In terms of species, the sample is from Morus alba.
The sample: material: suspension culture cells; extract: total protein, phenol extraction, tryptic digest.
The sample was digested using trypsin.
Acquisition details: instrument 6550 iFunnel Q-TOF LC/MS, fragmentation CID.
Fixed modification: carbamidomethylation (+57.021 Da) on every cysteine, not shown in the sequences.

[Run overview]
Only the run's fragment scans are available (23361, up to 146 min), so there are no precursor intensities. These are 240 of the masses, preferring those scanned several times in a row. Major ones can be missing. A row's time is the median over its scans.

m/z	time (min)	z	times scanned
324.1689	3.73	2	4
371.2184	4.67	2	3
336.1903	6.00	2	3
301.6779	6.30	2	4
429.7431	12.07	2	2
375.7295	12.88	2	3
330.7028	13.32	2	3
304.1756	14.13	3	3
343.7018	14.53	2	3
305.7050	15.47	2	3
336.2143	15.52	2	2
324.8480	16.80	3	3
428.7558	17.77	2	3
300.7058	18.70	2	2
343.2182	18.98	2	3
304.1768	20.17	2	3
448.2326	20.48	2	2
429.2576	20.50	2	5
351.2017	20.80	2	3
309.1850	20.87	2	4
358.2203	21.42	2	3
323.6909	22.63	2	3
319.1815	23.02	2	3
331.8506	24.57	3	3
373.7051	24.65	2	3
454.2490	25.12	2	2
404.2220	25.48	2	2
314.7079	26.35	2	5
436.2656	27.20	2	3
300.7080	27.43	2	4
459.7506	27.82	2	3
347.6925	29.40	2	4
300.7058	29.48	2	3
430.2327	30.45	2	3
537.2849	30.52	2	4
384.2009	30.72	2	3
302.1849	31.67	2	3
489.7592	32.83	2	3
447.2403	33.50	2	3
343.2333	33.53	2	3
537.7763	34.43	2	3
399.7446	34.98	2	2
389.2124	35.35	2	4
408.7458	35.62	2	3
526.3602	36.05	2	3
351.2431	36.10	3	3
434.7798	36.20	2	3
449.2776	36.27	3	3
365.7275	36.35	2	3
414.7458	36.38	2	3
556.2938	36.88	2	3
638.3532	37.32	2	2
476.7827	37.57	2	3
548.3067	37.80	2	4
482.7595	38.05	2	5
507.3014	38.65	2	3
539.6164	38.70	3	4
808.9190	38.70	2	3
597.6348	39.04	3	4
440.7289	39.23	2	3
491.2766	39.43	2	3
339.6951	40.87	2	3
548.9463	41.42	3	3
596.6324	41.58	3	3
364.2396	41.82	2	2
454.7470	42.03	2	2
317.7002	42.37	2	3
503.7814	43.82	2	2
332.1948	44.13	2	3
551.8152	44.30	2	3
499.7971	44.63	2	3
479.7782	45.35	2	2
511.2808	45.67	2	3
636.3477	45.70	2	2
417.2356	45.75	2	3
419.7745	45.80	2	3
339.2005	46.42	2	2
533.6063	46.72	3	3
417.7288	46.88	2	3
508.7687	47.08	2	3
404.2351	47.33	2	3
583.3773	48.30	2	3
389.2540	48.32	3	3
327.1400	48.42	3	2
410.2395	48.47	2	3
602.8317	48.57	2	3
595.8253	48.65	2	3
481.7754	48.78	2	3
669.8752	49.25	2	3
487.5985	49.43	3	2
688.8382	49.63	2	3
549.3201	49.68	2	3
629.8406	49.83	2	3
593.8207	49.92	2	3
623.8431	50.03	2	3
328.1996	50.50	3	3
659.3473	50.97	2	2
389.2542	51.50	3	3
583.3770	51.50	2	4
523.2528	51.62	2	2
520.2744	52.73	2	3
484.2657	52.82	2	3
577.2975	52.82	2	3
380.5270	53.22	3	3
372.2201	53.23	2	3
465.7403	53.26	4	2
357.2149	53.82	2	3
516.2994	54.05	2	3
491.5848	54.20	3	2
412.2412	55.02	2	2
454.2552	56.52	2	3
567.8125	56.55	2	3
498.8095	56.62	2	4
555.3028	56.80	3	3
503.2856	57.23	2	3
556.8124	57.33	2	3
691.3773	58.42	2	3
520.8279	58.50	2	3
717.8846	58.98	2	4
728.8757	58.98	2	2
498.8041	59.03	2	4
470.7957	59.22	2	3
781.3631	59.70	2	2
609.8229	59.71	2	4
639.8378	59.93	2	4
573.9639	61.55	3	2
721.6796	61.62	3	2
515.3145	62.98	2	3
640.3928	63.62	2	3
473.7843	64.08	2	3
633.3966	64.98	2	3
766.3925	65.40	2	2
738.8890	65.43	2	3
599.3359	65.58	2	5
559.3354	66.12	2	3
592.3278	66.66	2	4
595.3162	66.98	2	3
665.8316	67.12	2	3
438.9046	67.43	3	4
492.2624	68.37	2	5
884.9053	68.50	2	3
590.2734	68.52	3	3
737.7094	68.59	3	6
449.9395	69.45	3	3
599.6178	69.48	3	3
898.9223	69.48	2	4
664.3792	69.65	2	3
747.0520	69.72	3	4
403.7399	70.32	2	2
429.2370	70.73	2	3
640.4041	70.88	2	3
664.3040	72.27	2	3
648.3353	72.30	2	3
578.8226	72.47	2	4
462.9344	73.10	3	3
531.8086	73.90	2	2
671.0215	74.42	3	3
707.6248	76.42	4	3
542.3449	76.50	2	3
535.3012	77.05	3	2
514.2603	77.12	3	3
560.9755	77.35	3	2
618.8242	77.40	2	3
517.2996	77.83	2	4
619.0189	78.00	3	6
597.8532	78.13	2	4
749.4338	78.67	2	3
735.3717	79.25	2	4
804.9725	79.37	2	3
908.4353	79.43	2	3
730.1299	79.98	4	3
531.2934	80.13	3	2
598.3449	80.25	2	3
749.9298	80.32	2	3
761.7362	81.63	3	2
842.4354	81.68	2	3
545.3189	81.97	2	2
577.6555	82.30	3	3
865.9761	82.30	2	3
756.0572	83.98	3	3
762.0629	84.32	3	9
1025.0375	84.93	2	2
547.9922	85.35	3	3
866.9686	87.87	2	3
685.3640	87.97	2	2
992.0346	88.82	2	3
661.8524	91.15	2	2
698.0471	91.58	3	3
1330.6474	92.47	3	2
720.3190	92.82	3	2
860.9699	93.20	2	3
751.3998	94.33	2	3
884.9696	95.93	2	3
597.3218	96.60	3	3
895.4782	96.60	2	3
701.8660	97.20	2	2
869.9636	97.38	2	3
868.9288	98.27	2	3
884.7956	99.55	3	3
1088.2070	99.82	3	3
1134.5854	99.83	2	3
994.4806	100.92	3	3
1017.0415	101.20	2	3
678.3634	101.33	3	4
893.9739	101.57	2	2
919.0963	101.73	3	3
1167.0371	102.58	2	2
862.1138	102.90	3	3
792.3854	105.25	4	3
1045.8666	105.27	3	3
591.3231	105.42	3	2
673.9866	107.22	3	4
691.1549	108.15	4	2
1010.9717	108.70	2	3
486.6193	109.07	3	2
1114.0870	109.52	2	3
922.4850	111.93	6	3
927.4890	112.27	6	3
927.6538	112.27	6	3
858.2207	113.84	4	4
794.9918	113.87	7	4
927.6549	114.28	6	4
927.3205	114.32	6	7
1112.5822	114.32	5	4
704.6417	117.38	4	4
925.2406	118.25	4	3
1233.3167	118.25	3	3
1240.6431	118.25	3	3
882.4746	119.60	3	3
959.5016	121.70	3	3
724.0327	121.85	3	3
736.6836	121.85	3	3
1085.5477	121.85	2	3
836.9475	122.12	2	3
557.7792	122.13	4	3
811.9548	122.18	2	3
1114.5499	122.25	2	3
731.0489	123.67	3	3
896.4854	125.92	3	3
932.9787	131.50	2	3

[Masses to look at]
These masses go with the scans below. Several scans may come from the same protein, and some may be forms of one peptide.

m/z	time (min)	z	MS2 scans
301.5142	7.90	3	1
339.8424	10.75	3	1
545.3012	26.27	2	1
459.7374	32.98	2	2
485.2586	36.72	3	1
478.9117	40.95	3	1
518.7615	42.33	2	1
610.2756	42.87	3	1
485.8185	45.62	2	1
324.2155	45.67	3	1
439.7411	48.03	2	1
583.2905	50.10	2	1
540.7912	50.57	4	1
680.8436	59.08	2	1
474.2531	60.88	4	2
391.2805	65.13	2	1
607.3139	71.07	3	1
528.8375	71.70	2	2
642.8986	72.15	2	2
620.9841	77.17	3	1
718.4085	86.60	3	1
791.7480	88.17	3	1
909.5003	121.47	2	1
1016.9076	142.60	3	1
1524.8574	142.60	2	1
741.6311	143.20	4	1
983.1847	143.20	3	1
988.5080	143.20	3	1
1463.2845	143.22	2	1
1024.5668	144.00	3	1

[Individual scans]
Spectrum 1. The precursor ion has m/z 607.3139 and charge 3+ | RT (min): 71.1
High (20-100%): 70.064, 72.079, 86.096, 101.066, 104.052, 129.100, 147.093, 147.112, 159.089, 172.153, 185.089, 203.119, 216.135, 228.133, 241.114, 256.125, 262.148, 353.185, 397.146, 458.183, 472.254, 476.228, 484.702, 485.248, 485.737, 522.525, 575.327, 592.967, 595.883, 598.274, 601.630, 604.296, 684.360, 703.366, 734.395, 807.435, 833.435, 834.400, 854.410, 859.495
Shortlist:
  LSKDEIEK(carb)MVQEAEK (20%)
  LSK(carb)DEIEKMVQEAEK (15%)
Peaks accounted for (first sequence):
V immonium	72.08
L/I immonium	86.10
M immonium	104.05
y1-H2O	129.10
y1	147.11
y4	476.23
b8-NH3++	485.25
precursor-NH3+++	601.63
y5	604.30
y6	703.37
y7	834.40

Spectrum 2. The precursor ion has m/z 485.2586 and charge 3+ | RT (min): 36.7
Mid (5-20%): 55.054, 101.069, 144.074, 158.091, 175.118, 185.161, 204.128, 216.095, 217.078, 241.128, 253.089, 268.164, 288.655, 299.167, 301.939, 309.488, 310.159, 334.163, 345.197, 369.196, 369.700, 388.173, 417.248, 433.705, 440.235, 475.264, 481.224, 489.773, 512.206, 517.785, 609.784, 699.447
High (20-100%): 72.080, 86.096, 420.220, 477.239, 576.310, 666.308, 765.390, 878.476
Shortlist:
  SQVHDVVLVGGSTR (90%)
Peaks accounted for:
V immonium	72.08
L/I immonium	86.10
y1-NH3	158.09
y1	175.12
b2	216.10
HD internal	253.09
y6++	288.66
y7++	345.20
y4	420.22
y5	477.24
b10++	517.79
y6	576.31
b6	666.31
b7	765.39
b8	878.48

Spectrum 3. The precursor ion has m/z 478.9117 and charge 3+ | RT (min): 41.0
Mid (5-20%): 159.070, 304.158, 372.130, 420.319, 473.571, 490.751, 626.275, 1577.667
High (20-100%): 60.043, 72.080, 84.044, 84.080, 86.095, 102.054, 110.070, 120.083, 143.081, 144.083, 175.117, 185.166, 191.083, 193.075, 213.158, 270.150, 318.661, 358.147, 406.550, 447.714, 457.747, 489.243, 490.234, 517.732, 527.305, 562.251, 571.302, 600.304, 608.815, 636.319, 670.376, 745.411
Shortlist:
  VKVDEVEFANER (99%)
Peaks accounted for:
V immonium	72.08
E-H2O immonium	84.04
K-NH3 immonium	84.08
E immonium	102.05
F immonium	120.08
y1	175.12
y2	304.16
y5++	318.66
y4	489.24
b5	571.30
y5	636.32
b6	670.38

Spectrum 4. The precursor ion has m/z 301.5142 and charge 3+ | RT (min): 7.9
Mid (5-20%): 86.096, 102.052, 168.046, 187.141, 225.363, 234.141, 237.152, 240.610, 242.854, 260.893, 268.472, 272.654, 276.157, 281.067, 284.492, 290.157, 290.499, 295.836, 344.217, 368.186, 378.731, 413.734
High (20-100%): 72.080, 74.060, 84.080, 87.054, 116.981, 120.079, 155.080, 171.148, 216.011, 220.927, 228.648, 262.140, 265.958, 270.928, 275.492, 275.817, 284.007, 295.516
Shortlist:
  NTTIPTKK (75%)
Peaks accounted for:
y1++	74.06
K-NH3 immonium	84.08
L/I immonium	86.10
a1	87.05
y4-NH3++	228.65
precursor-H2O+++	295.52
precursor-NH3+++	295.84
y6++	344.22

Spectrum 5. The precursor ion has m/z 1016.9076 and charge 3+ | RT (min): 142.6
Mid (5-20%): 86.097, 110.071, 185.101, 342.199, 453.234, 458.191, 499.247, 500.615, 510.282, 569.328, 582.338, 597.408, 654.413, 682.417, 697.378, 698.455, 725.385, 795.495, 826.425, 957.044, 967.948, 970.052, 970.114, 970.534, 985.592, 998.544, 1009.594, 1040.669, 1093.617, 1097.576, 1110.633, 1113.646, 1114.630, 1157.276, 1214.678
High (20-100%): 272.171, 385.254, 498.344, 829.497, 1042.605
Shortlist:
  VQDLLLLDVTPLSQGLETAGGVMTVLIPR (99%)
Peaks accounted for:
L/I immonium	86.10
y2	272.17
DLL internal	342.20
y3	385.25
y4	498.34
b5	569.33
y5	597.41
a6	654.41
b6	682.42
y6	698.46
b7	795.50
y7	829.50
y9	985.59
b9	1009.59
y10	1042.61
b10-NH3	1093.62
b10	1110.63
y11	1113.65
y12	1214.68

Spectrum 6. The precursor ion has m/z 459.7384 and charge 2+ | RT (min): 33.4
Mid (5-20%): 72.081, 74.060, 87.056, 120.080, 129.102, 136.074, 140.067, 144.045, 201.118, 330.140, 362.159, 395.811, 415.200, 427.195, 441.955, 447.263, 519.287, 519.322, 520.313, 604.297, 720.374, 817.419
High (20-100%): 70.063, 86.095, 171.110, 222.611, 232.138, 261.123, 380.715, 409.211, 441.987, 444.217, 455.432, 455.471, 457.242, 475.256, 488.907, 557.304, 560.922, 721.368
Shortlist:
  TPYLPDGR (99%)
Peaks accounted for:
P immonium	70.06
a1	74.06
L/I immonium	86.10
Y immonium	136.07
a2	171.11
y4++	222.61
y2	232.14
PY internal	261.12
y3-NH3	330.14
y7++	409.21
y4-NH3	427.20
y4	444.22
b4-H2O	457.24
b4	475.26
y5	557.30
y6	720.37
y7	817.42

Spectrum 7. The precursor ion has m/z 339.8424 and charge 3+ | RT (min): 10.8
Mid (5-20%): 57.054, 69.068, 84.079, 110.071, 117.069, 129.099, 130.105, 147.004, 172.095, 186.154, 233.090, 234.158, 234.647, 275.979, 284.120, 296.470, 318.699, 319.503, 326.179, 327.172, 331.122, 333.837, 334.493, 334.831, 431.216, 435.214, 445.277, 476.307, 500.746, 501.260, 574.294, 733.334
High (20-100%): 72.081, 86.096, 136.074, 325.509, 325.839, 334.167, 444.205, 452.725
Shortlist:
  ITAQEHYR (60%)
Peaks accounted for:
L/I immonium	86.10
H immonium	110.07
Y immonium	136.07
precursor-H2O+++	333.84
precursor-NH3+++	334.17
y7-NH3++	444.21
y7++	452.73

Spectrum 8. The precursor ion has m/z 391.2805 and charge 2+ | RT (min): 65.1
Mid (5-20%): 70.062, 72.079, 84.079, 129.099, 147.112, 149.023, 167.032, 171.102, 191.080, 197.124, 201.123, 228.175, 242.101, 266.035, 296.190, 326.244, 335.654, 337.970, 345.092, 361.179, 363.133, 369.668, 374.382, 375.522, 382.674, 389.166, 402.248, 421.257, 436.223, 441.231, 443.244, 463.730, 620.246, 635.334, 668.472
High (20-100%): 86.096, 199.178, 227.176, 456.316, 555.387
Shortlist:
  LIVPVLK (90%)
Peaks accounted for:
V immonium	72.08
L/I immonium	86.10
y1	147.11
a2	199.18
b2	227.18
b3	326.24
y4	456.32
y5	555.39
y6	668.47

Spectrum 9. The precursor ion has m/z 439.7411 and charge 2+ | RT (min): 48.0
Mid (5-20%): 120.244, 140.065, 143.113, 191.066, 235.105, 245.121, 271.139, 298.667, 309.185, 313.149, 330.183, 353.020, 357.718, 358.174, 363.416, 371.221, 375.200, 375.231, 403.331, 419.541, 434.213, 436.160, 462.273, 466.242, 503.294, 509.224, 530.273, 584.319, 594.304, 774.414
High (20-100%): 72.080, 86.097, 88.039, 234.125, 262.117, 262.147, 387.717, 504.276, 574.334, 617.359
Shortlist:
  NFIELSR (80%)
Peaks accounted for:
L/I immonium	86.10
a2	234.13
y2-NH3	245.12
b2	262.12
y2	262.15
y5++	309.19
b3-NH3	358.17
b3	375.20
y3	375.23
y4	504.28
y5	617.36

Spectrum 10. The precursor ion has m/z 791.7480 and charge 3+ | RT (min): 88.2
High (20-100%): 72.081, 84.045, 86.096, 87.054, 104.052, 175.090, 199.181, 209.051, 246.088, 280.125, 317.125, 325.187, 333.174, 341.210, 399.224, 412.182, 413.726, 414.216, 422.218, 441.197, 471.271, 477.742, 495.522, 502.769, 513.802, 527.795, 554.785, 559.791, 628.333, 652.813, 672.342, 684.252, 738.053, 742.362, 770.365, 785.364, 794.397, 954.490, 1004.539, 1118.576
Shortlist:
  LIGDAAK(carb)NQVAMNPINTVFDAK (40%)
Peaks accounted for:
V immonium	72.08
Q-NH3 immonium	84.05
L/I immonium	86.10
N immonium	87.05
M immonium	104.05
a2	199.18
MN internal	246.09
AMN internal	317.13
NPI internal	325.19
y3	333.17
b4	399.22
b8++	413.73
b9++	477.74
y9++	502.77
y10++	559.79
b12++	628.33
y7	794.40
b9	954.49
y9	1004.54
y10	1118.58

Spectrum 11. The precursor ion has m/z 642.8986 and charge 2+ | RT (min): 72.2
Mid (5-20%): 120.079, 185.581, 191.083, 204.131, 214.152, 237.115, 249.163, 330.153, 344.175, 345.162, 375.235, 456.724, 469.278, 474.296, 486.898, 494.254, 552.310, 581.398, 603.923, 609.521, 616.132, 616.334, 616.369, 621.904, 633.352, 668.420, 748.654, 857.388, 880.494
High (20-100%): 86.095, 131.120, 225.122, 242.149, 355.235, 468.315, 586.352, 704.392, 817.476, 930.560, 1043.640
Shortlist:
  IQLLLTEVK(carb)GK (75%)
  IQLLLTEVKGK(carb) (10%)
Peaks accounted for (first sequence):
L/I immonium	86.10
y2	204.13
a2	214.15
b2-NH3	225.12
b2	242.15
b3	355.24
y3	375.24
b4	468.32
y4	474.30
b5	581.40
y10++	586.35
y6	704.39
y7	817.48
y8	930.56
y9	1043.64

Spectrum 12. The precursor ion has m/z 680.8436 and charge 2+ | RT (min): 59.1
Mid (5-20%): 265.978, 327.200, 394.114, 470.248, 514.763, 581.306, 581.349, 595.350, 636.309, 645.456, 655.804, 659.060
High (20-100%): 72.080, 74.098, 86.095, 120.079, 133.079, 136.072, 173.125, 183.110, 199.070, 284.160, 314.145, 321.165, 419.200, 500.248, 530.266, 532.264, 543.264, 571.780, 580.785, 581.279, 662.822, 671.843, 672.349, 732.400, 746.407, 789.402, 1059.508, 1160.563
Shortlist:
  VTTPDDMLLAER (90%)
Peaks accounted for:
V immonium	72.08
L/I immonium	86.10
b2-H2O	183.11
b3-H2O	284.16
y9++	530.27
y10-H2O++	571.78
y10++	580.79
precursor-H2O++	671.84
precursor-H2O++ iso1	672.35
y6	732.40
y9	1059.51
y10	1160.56

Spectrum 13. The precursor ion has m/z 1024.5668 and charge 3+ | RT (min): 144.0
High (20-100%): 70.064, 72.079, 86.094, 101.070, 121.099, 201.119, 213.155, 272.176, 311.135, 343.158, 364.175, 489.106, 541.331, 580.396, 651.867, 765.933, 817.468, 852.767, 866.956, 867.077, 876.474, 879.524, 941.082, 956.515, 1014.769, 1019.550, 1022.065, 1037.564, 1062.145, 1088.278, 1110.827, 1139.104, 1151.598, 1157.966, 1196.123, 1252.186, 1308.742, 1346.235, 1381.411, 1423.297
Shortlist: none found

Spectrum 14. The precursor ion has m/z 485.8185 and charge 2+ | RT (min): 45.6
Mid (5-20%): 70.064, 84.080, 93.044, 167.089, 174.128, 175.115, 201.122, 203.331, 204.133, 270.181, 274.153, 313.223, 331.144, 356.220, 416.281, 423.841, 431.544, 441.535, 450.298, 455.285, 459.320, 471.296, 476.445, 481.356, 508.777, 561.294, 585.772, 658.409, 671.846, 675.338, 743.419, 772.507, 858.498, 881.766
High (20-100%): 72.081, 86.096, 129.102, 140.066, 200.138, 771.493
Shortlist:
  AKIEIVLGK (99%)
Peaks accounted for:
V immonium	72.08
K-NH3 immonium	84.08
L/I immonium	86.10
y1-H2O	129.10
b2	200.14
y2	204.13
VLG internal	270.18
b3	313.22
y4	416.28
y8++	450.30
IEIV internal	455.29
y6	658.41
y7	771.49

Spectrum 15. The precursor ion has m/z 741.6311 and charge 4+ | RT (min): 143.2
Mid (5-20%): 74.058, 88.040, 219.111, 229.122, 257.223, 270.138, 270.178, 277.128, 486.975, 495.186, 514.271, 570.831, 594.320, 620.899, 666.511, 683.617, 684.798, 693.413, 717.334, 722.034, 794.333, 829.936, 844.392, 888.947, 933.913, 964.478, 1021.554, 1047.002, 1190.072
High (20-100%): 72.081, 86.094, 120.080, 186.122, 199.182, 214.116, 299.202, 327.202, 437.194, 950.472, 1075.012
Shortlist: unknown

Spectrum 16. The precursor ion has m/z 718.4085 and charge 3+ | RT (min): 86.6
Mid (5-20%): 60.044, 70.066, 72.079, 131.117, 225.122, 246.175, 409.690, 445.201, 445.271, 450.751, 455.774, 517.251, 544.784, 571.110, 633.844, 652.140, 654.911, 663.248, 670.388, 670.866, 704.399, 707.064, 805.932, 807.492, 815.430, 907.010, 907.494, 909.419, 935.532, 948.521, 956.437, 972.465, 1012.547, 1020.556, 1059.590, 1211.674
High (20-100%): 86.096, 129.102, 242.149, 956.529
Shortlist:
  IQVSNTK(carb)KPLFFYVNLAK (35%)
Peaks accounted for:
S immonium	60.04
P immonium	70.07
V immonium	72.08
L/I immonium	86.10
y1-H2O	129.10
b2-NH3	225.12
b2	242.15
y4	445.27
y11++	670.39
y15++	907.01
y16++	956.53
y17++	1020.56
y10	1211.67

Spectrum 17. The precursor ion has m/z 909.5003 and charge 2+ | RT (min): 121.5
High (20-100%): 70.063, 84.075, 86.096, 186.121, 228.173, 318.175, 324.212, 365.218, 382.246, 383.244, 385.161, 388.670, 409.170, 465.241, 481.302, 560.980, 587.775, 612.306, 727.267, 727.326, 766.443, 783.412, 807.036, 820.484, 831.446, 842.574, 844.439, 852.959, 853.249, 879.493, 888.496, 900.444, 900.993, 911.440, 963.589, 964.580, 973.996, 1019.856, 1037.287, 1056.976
Shortlist:
  IPK(carb)VQQLLQDFFNGK (20%)
  (carb)-IPKVQQLLQDFFNGK (15%)
Peaks accounted for (first sequence):
P immonium	70.06
L/I immonium	86.10
y2-H2O	186.12
y3	318.18
b3-NH3	365.22
b3	382.25
y4	465.24
b4	481.30
y5	612.31
y6	727.33
y14-NH3++	844.44
y14++	852.96
precursor-NH3++	900.99
b8	963.59

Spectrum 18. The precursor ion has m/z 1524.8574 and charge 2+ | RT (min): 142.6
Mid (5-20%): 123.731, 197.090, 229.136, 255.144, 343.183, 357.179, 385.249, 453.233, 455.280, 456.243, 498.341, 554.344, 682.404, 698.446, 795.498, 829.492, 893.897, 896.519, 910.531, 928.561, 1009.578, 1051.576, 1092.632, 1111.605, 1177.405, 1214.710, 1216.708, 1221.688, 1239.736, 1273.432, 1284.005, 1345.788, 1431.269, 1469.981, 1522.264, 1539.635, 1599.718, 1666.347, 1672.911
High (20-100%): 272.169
The same neutral mass as scan 5, at another charge and at about the same time. Recurring here: scan 5's b6, b7, b9, y2, y3, y4, y6 and y7.
Shortlist:
  VQDLLLLDVTPLSQGLETAGGVMTVLIPR (90%)
Peaks accounted for:
y2-NH3	255.14
y2	272.17
y3	385.25
b4	456.24
y4	498.34
b6	682.40
y6	698.45
b7	795.50
y7	829.49
b8	910.53
y8	928.56
b9	1009.58
b10-H2O	1092.63
y12	1214.71

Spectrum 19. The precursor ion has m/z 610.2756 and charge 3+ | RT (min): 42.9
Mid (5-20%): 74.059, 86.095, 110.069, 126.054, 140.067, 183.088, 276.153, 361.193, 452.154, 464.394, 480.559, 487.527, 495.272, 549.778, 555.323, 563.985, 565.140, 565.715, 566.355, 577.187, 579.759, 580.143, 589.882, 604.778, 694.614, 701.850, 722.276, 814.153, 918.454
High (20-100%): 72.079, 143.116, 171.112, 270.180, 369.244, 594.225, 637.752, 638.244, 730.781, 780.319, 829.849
Shortlist:
  GIVVWSGNDDQCHDAR (90%)
Peaks accounted for:
V immonium	72.08
L/I immonium	86.10
H immonium	110.07
a2	143.12
b2	171.11
b3	270.18
b4	369.24
b5	555.32
y9++	565.72
y10++	594.23
y12++	730.78
y13++	780.32
y14++	829.85

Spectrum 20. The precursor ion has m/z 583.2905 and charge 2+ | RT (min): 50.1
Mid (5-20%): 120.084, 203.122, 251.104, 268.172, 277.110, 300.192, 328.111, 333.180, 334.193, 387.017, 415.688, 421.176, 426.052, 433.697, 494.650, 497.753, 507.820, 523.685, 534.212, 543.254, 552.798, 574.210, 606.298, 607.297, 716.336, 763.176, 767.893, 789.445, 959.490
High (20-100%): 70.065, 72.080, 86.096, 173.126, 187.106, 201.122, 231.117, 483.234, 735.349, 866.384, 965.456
Shortlist:
  SIVMECLSAR (90%)
Peaks accounted for:
V immonium	72.08
L/I immonium	86.10
a2	173.13
b2	201.12
VM-CO internal	203.12
VM internal	231.12
b3	300.19
y7++	433.70
y8++	483.23
y5	606.30
y6	735.35
y7	866.38
y8	965.46

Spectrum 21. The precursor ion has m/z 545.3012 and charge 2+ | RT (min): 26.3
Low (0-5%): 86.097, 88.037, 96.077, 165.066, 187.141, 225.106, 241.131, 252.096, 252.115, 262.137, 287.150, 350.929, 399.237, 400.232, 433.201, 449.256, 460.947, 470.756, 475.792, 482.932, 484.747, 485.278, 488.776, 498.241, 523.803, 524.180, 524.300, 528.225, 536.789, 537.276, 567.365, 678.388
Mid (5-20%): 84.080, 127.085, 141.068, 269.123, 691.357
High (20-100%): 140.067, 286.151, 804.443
Shortlist:
  NK(carb)ITITNDK (30%)
Peaks accounted for:
K-NH3 immonium	84.08
L/I immonium	86.10
y2	262.14
b2-NH3	269.12
b2	286.15
y5-NH3++	287.15
b3	399.24
precursor-NH3++	536.79
y6	691.36
y7	804.44

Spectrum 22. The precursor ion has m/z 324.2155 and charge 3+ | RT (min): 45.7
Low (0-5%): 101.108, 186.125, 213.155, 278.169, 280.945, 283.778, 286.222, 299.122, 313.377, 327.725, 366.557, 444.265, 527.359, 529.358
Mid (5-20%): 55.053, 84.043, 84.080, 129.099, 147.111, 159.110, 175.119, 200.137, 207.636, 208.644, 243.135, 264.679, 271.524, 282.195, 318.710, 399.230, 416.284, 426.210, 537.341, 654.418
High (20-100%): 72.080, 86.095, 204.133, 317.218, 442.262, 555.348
The same neutral mass as scan 14, in a different charge state and at about the same time. The peaks in common include scan 14's b2, y2 and y4.
Shortlist:
  AKIEIVLGK (99%)
Peaks accounted for:
V immonium	72.08
E-H2O immonium	84.04
K-NH3 immonium	84.08
L/I immonium	86.10
K immonium	101.11
y1	147.11
y3++	159.11
b2	200.14
y2	204.13
y4++	208.64
y3	317.22
b6-H2O++	318.71
y4	416.28
b4	442.26
y5	529.36
b5-H2O	537.34
b5	555.35
b6	654.42

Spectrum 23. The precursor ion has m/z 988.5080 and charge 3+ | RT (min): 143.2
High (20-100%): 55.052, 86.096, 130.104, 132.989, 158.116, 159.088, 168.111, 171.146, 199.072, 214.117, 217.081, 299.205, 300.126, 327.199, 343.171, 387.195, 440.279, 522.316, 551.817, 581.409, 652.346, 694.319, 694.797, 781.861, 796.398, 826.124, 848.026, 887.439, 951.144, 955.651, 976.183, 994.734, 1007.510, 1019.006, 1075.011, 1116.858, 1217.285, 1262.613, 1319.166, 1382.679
Shortlist: no peptide assigned

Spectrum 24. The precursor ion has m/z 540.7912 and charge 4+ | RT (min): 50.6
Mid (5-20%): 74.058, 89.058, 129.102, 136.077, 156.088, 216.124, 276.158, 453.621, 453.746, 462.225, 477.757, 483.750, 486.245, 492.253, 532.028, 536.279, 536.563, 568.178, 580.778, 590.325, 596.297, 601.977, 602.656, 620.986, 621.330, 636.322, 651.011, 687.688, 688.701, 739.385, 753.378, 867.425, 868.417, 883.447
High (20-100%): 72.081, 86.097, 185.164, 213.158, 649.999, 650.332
Shortlist:
  VISGPGDKPMIVVNYKGEEK (65%)
  VIAGPGDKPM(ox)IVVNYKGEEK (35%)
Peaks accounted for (first sequence):
V immonium	72.08
L/I immonium	86.10
y1-H2O	129.10
Y immonium	136.08
a2	185.16
b2	213.16
y2	276.16
y4	462.23
y8++	483.75
precursor-H2O++++	536.28
y5	590.33
y16+++	601.98
y17+++	620.99
y18+++	650.00
y18+++ iso1	650.33
y19+++	687.69
y6	753.38
y7	867.43

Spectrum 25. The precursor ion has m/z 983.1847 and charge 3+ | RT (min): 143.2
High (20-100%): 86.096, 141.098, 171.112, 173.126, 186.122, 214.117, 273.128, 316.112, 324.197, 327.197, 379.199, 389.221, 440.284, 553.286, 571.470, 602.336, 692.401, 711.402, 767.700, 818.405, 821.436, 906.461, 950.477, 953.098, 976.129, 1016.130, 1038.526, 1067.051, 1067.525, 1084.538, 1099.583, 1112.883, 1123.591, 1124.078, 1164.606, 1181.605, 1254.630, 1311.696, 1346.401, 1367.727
Shortlist:
  NVLIFDLGGGTFDVSLLTIEEGIFEVK plus a sodium ion in place of a proton (+21.982 Da), site not determined (40%)
Peaks accounted for:
L/I immonium	86.10
LG internal	171.11
a2	186.12
b2	214.12
EEG internal	316.11
b3	327.20
b4	440.28
y6	692.40
y7	821.44
y8	950.48
y19++	1038.53
y20++	1067.05
y21++	1123.59
y10	1164.61
y23++	1254.63
y25++	1367.73

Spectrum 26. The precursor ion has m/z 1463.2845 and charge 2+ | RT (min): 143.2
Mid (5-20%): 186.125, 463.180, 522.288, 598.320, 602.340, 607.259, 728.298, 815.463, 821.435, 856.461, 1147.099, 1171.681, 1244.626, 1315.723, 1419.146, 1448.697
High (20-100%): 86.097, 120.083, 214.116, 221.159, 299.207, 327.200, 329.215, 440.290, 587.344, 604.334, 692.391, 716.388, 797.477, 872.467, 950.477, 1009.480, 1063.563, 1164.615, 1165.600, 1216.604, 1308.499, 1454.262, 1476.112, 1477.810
Shortlist:
  NVLIFDLGGGTFDVSLLTIEEGIFEVK (90%)
Peaks accounted for:
L/I immonium	86.10
F immonium	120.08
a2	186.13
b2	214.12
a3	299.21
b3	327.20
b4	440.29
y4	522.29
b5	587.34
y6	692.39
b7	815.46
y7	821.44
b8	872.47
y8	950.48
y9	1063.56
y10	1164.62
precursor-H2O++	1454.26
y13	1477.81

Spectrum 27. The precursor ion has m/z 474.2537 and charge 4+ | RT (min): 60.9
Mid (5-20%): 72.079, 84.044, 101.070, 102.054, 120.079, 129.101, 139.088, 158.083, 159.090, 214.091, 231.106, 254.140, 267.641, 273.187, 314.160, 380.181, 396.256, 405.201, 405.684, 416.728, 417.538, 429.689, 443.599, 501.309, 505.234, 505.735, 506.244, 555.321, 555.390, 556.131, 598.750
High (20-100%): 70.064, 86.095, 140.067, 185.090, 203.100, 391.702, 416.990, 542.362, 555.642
Shortlist: no reliable match

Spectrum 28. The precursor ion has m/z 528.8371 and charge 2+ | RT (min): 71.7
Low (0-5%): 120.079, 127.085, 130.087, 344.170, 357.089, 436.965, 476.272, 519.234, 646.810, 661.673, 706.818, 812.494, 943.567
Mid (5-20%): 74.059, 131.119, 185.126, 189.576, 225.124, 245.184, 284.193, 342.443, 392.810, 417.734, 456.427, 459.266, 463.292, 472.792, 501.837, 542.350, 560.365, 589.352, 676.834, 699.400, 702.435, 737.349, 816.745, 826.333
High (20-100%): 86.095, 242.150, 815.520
Shortlist:
  IQLLLTEVK (99%)
Peaks accounted for:
T immonium	74.06
L/I immonium	86.10
y1-NH3	130.09
b2-NH3	225.12
b2	242.15
y8-H2O++	463.29
y4	476.27
y5	589.35
y6	702.44
y7	815.52
y8	943.57

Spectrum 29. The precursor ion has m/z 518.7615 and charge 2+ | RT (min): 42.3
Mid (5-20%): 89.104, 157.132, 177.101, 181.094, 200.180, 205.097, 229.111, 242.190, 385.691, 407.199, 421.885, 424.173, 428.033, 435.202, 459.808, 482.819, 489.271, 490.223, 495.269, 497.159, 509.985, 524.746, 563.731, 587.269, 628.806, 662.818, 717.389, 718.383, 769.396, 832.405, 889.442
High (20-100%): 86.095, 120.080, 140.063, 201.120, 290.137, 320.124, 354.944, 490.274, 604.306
Shortlist:
  FGDLDSNLR (90%)
Peaks accounted for:
L/I immonium	86.10
F immonium	120.08
a2	177.10
b2	205.10
b3	320.12
y4	489.27
y5-NH3	587.27
y5	604.31
y6	717.39
y7	832.41
y8	889.44

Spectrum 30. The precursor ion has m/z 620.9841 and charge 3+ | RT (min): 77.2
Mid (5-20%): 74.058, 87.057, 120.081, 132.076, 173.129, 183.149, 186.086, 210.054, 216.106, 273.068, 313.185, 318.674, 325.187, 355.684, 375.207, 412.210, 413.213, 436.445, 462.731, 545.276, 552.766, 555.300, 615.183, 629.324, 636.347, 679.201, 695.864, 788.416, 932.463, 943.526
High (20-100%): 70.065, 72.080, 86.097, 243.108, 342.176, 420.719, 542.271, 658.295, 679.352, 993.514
Shortlist:
  NQVAMNPINTVFDAK(carb)R (40%)
Peaks accounted for:
P immonium	70.07
V immonium	72.08
L/I immonium	86.10
a1	87.06
F immonium	120.08
b2	243.11
NPI internal	325.19
b3	342.18
b4	413.21
b6	658.30
y5	679.35
y8	993.51

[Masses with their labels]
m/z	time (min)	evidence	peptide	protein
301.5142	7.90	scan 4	NTTIPTKK (uncertain)	Heat shock 70 kDa protein 4 (W9R8D4), if the peptide is right
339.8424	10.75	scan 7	ITAQEHYR (uncertain)	a variant or close relative of acetyl-CoA carboxytransferase (W9RPK5), if the peptide is right
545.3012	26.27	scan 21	NK(carb)ITITNDK (only a guess)	Heat shock 70 kDa protein 4 (W9R8D4), if the peptide is right
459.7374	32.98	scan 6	TPYLPDGR	4-hydroxy-tetrahydrodipicolinate synthase (W9QS36)
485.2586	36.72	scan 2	SQVHDVVLVGGSTR	a variant or close relative of Heat shock 70 kDa protein 4 (W9R8D4)
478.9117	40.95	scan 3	VKVDEVEFANER	Srp40 C-terminal domain-containing protein (W9R679)
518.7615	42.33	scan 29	FGDLDSNLR	acetyl-CoA carboxytransferase (W9RPK5)
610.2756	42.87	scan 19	GIVVWSGNDDQCHDAR	4-hydroxy-tetrahydrodipicolinate synthase (W9QS36)
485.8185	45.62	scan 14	AKIEIVLGK	DNA/RNA-binding protein Alba-like domain-containing protein (W9QSY7)
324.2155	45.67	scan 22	AKIEIVLGK	DNA/RNA-binding protein Alba-like domain-containing protein (W9QSY7)
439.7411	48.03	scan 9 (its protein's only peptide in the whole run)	NFIELSR (uncertain)	Peptidyl-prolyl cis-trans isomerase (W9QUP4), if the peptide is right (rests on one peptide)
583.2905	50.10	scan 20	SIVMECLSAR	Uncharacterized protein (W9R7K2)
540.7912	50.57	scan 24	VISGPGDKPMIVVNYKGEEK (uncertain)	Heat shock 70 kDa protein 4 (W9R8D4), if the peptide is right
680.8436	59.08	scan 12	VTTPDDMLLAER	MCT
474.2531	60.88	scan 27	unknown	-
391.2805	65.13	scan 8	LIVPVLK	Poly(RC)-binding protein 3 (W9SIR6)
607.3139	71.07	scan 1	LSKDEIEK(carb)MVQEAEK (only a guess)	Heat shock 70 kDa protein 4 (W9R8D4), if the peptide is right
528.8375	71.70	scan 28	IQLLLTEVK	60S acidic ribosomal protein P2B (W9QTA2)
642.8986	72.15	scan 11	IQLLLTEVK(carb)GK (site uncertain)	60S acidic ribosomal protein P2B (W9QTA2)
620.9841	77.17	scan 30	NQVAMNPINTVFDAK(carb)R (only a guess)	Heat shock 70 kDa protein 4 (W9R8D4), if the peptide is right
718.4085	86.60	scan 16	IQVSNTK(carb)KPLFFYVNLAK (only a guess)	DNA/RNA-binding protein Alba-like domain-containing protein (W9QSY7), if the peptide is right
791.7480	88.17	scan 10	LIGDAAK(carb)NQVAMNPINTVFDAK (only a guess)	Heat shock 70 kDa protein 4 (W9R8D4), if the peptide is right
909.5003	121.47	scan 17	IPK(carb)VQQLLQDFFNGK (only a guess)	Heat shock 70 kDa protein 4 (W9R8D4), if the peptide is right
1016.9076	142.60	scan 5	VQDLLLLDVTPLSQGLETAGGVMTVLIPR	a variant or close relative of Heat shock 70 kDa protein 4 (W9R8D4)
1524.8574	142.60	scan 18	VQDLLLLDVTPLSQGLETAGGVMTVLIPR	a variant or close relative of Heat shock 70 kDa protein 4 (W9R8D4)
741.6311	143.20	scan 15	unknown	-
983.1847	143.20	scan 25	NVLIFDLGGGTFDVSLLTIEEGIFEVK with a sodium ion in place of a proton (+21.982 Da); the site is not settled (only a guess)	Heat shock 70 kDa protein 4 (W9R8D4), if the peptide is right
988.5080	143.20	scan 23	unknown	-
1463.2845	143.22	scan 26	NVLIFDLGGGTFDVSLLTIEEGIFEVK	Heat shock 70 kDa protein 4 (W9R8D4)
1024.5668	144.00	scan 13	unknown	-

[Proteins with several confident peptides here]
- Scans 2, 5, 18 and 26: 3 peptides of Heat shock 70 kDa protein 4 (L484_026318, W9R8D4, Morus notabilis) or of its close relatives. Scans 1, 4, 10, 17, 21, 24, 25 and 30 may belong here too.
- Scans 6 and 19: 2 peptides of 4-hydroxy-tetrahydrodipicolinate synthase (L484_022449, W9QS36, Morus notabilis). These scans cover residues 74-81 and 237-252 of its 365 residues.
- Scans 11 and 28: 2 peptides of 60S acidic ribosomal protein P2B (L484_009000, W9QTA2, Morus notabilis). These scans cover residues 39-49 of its 116 residues.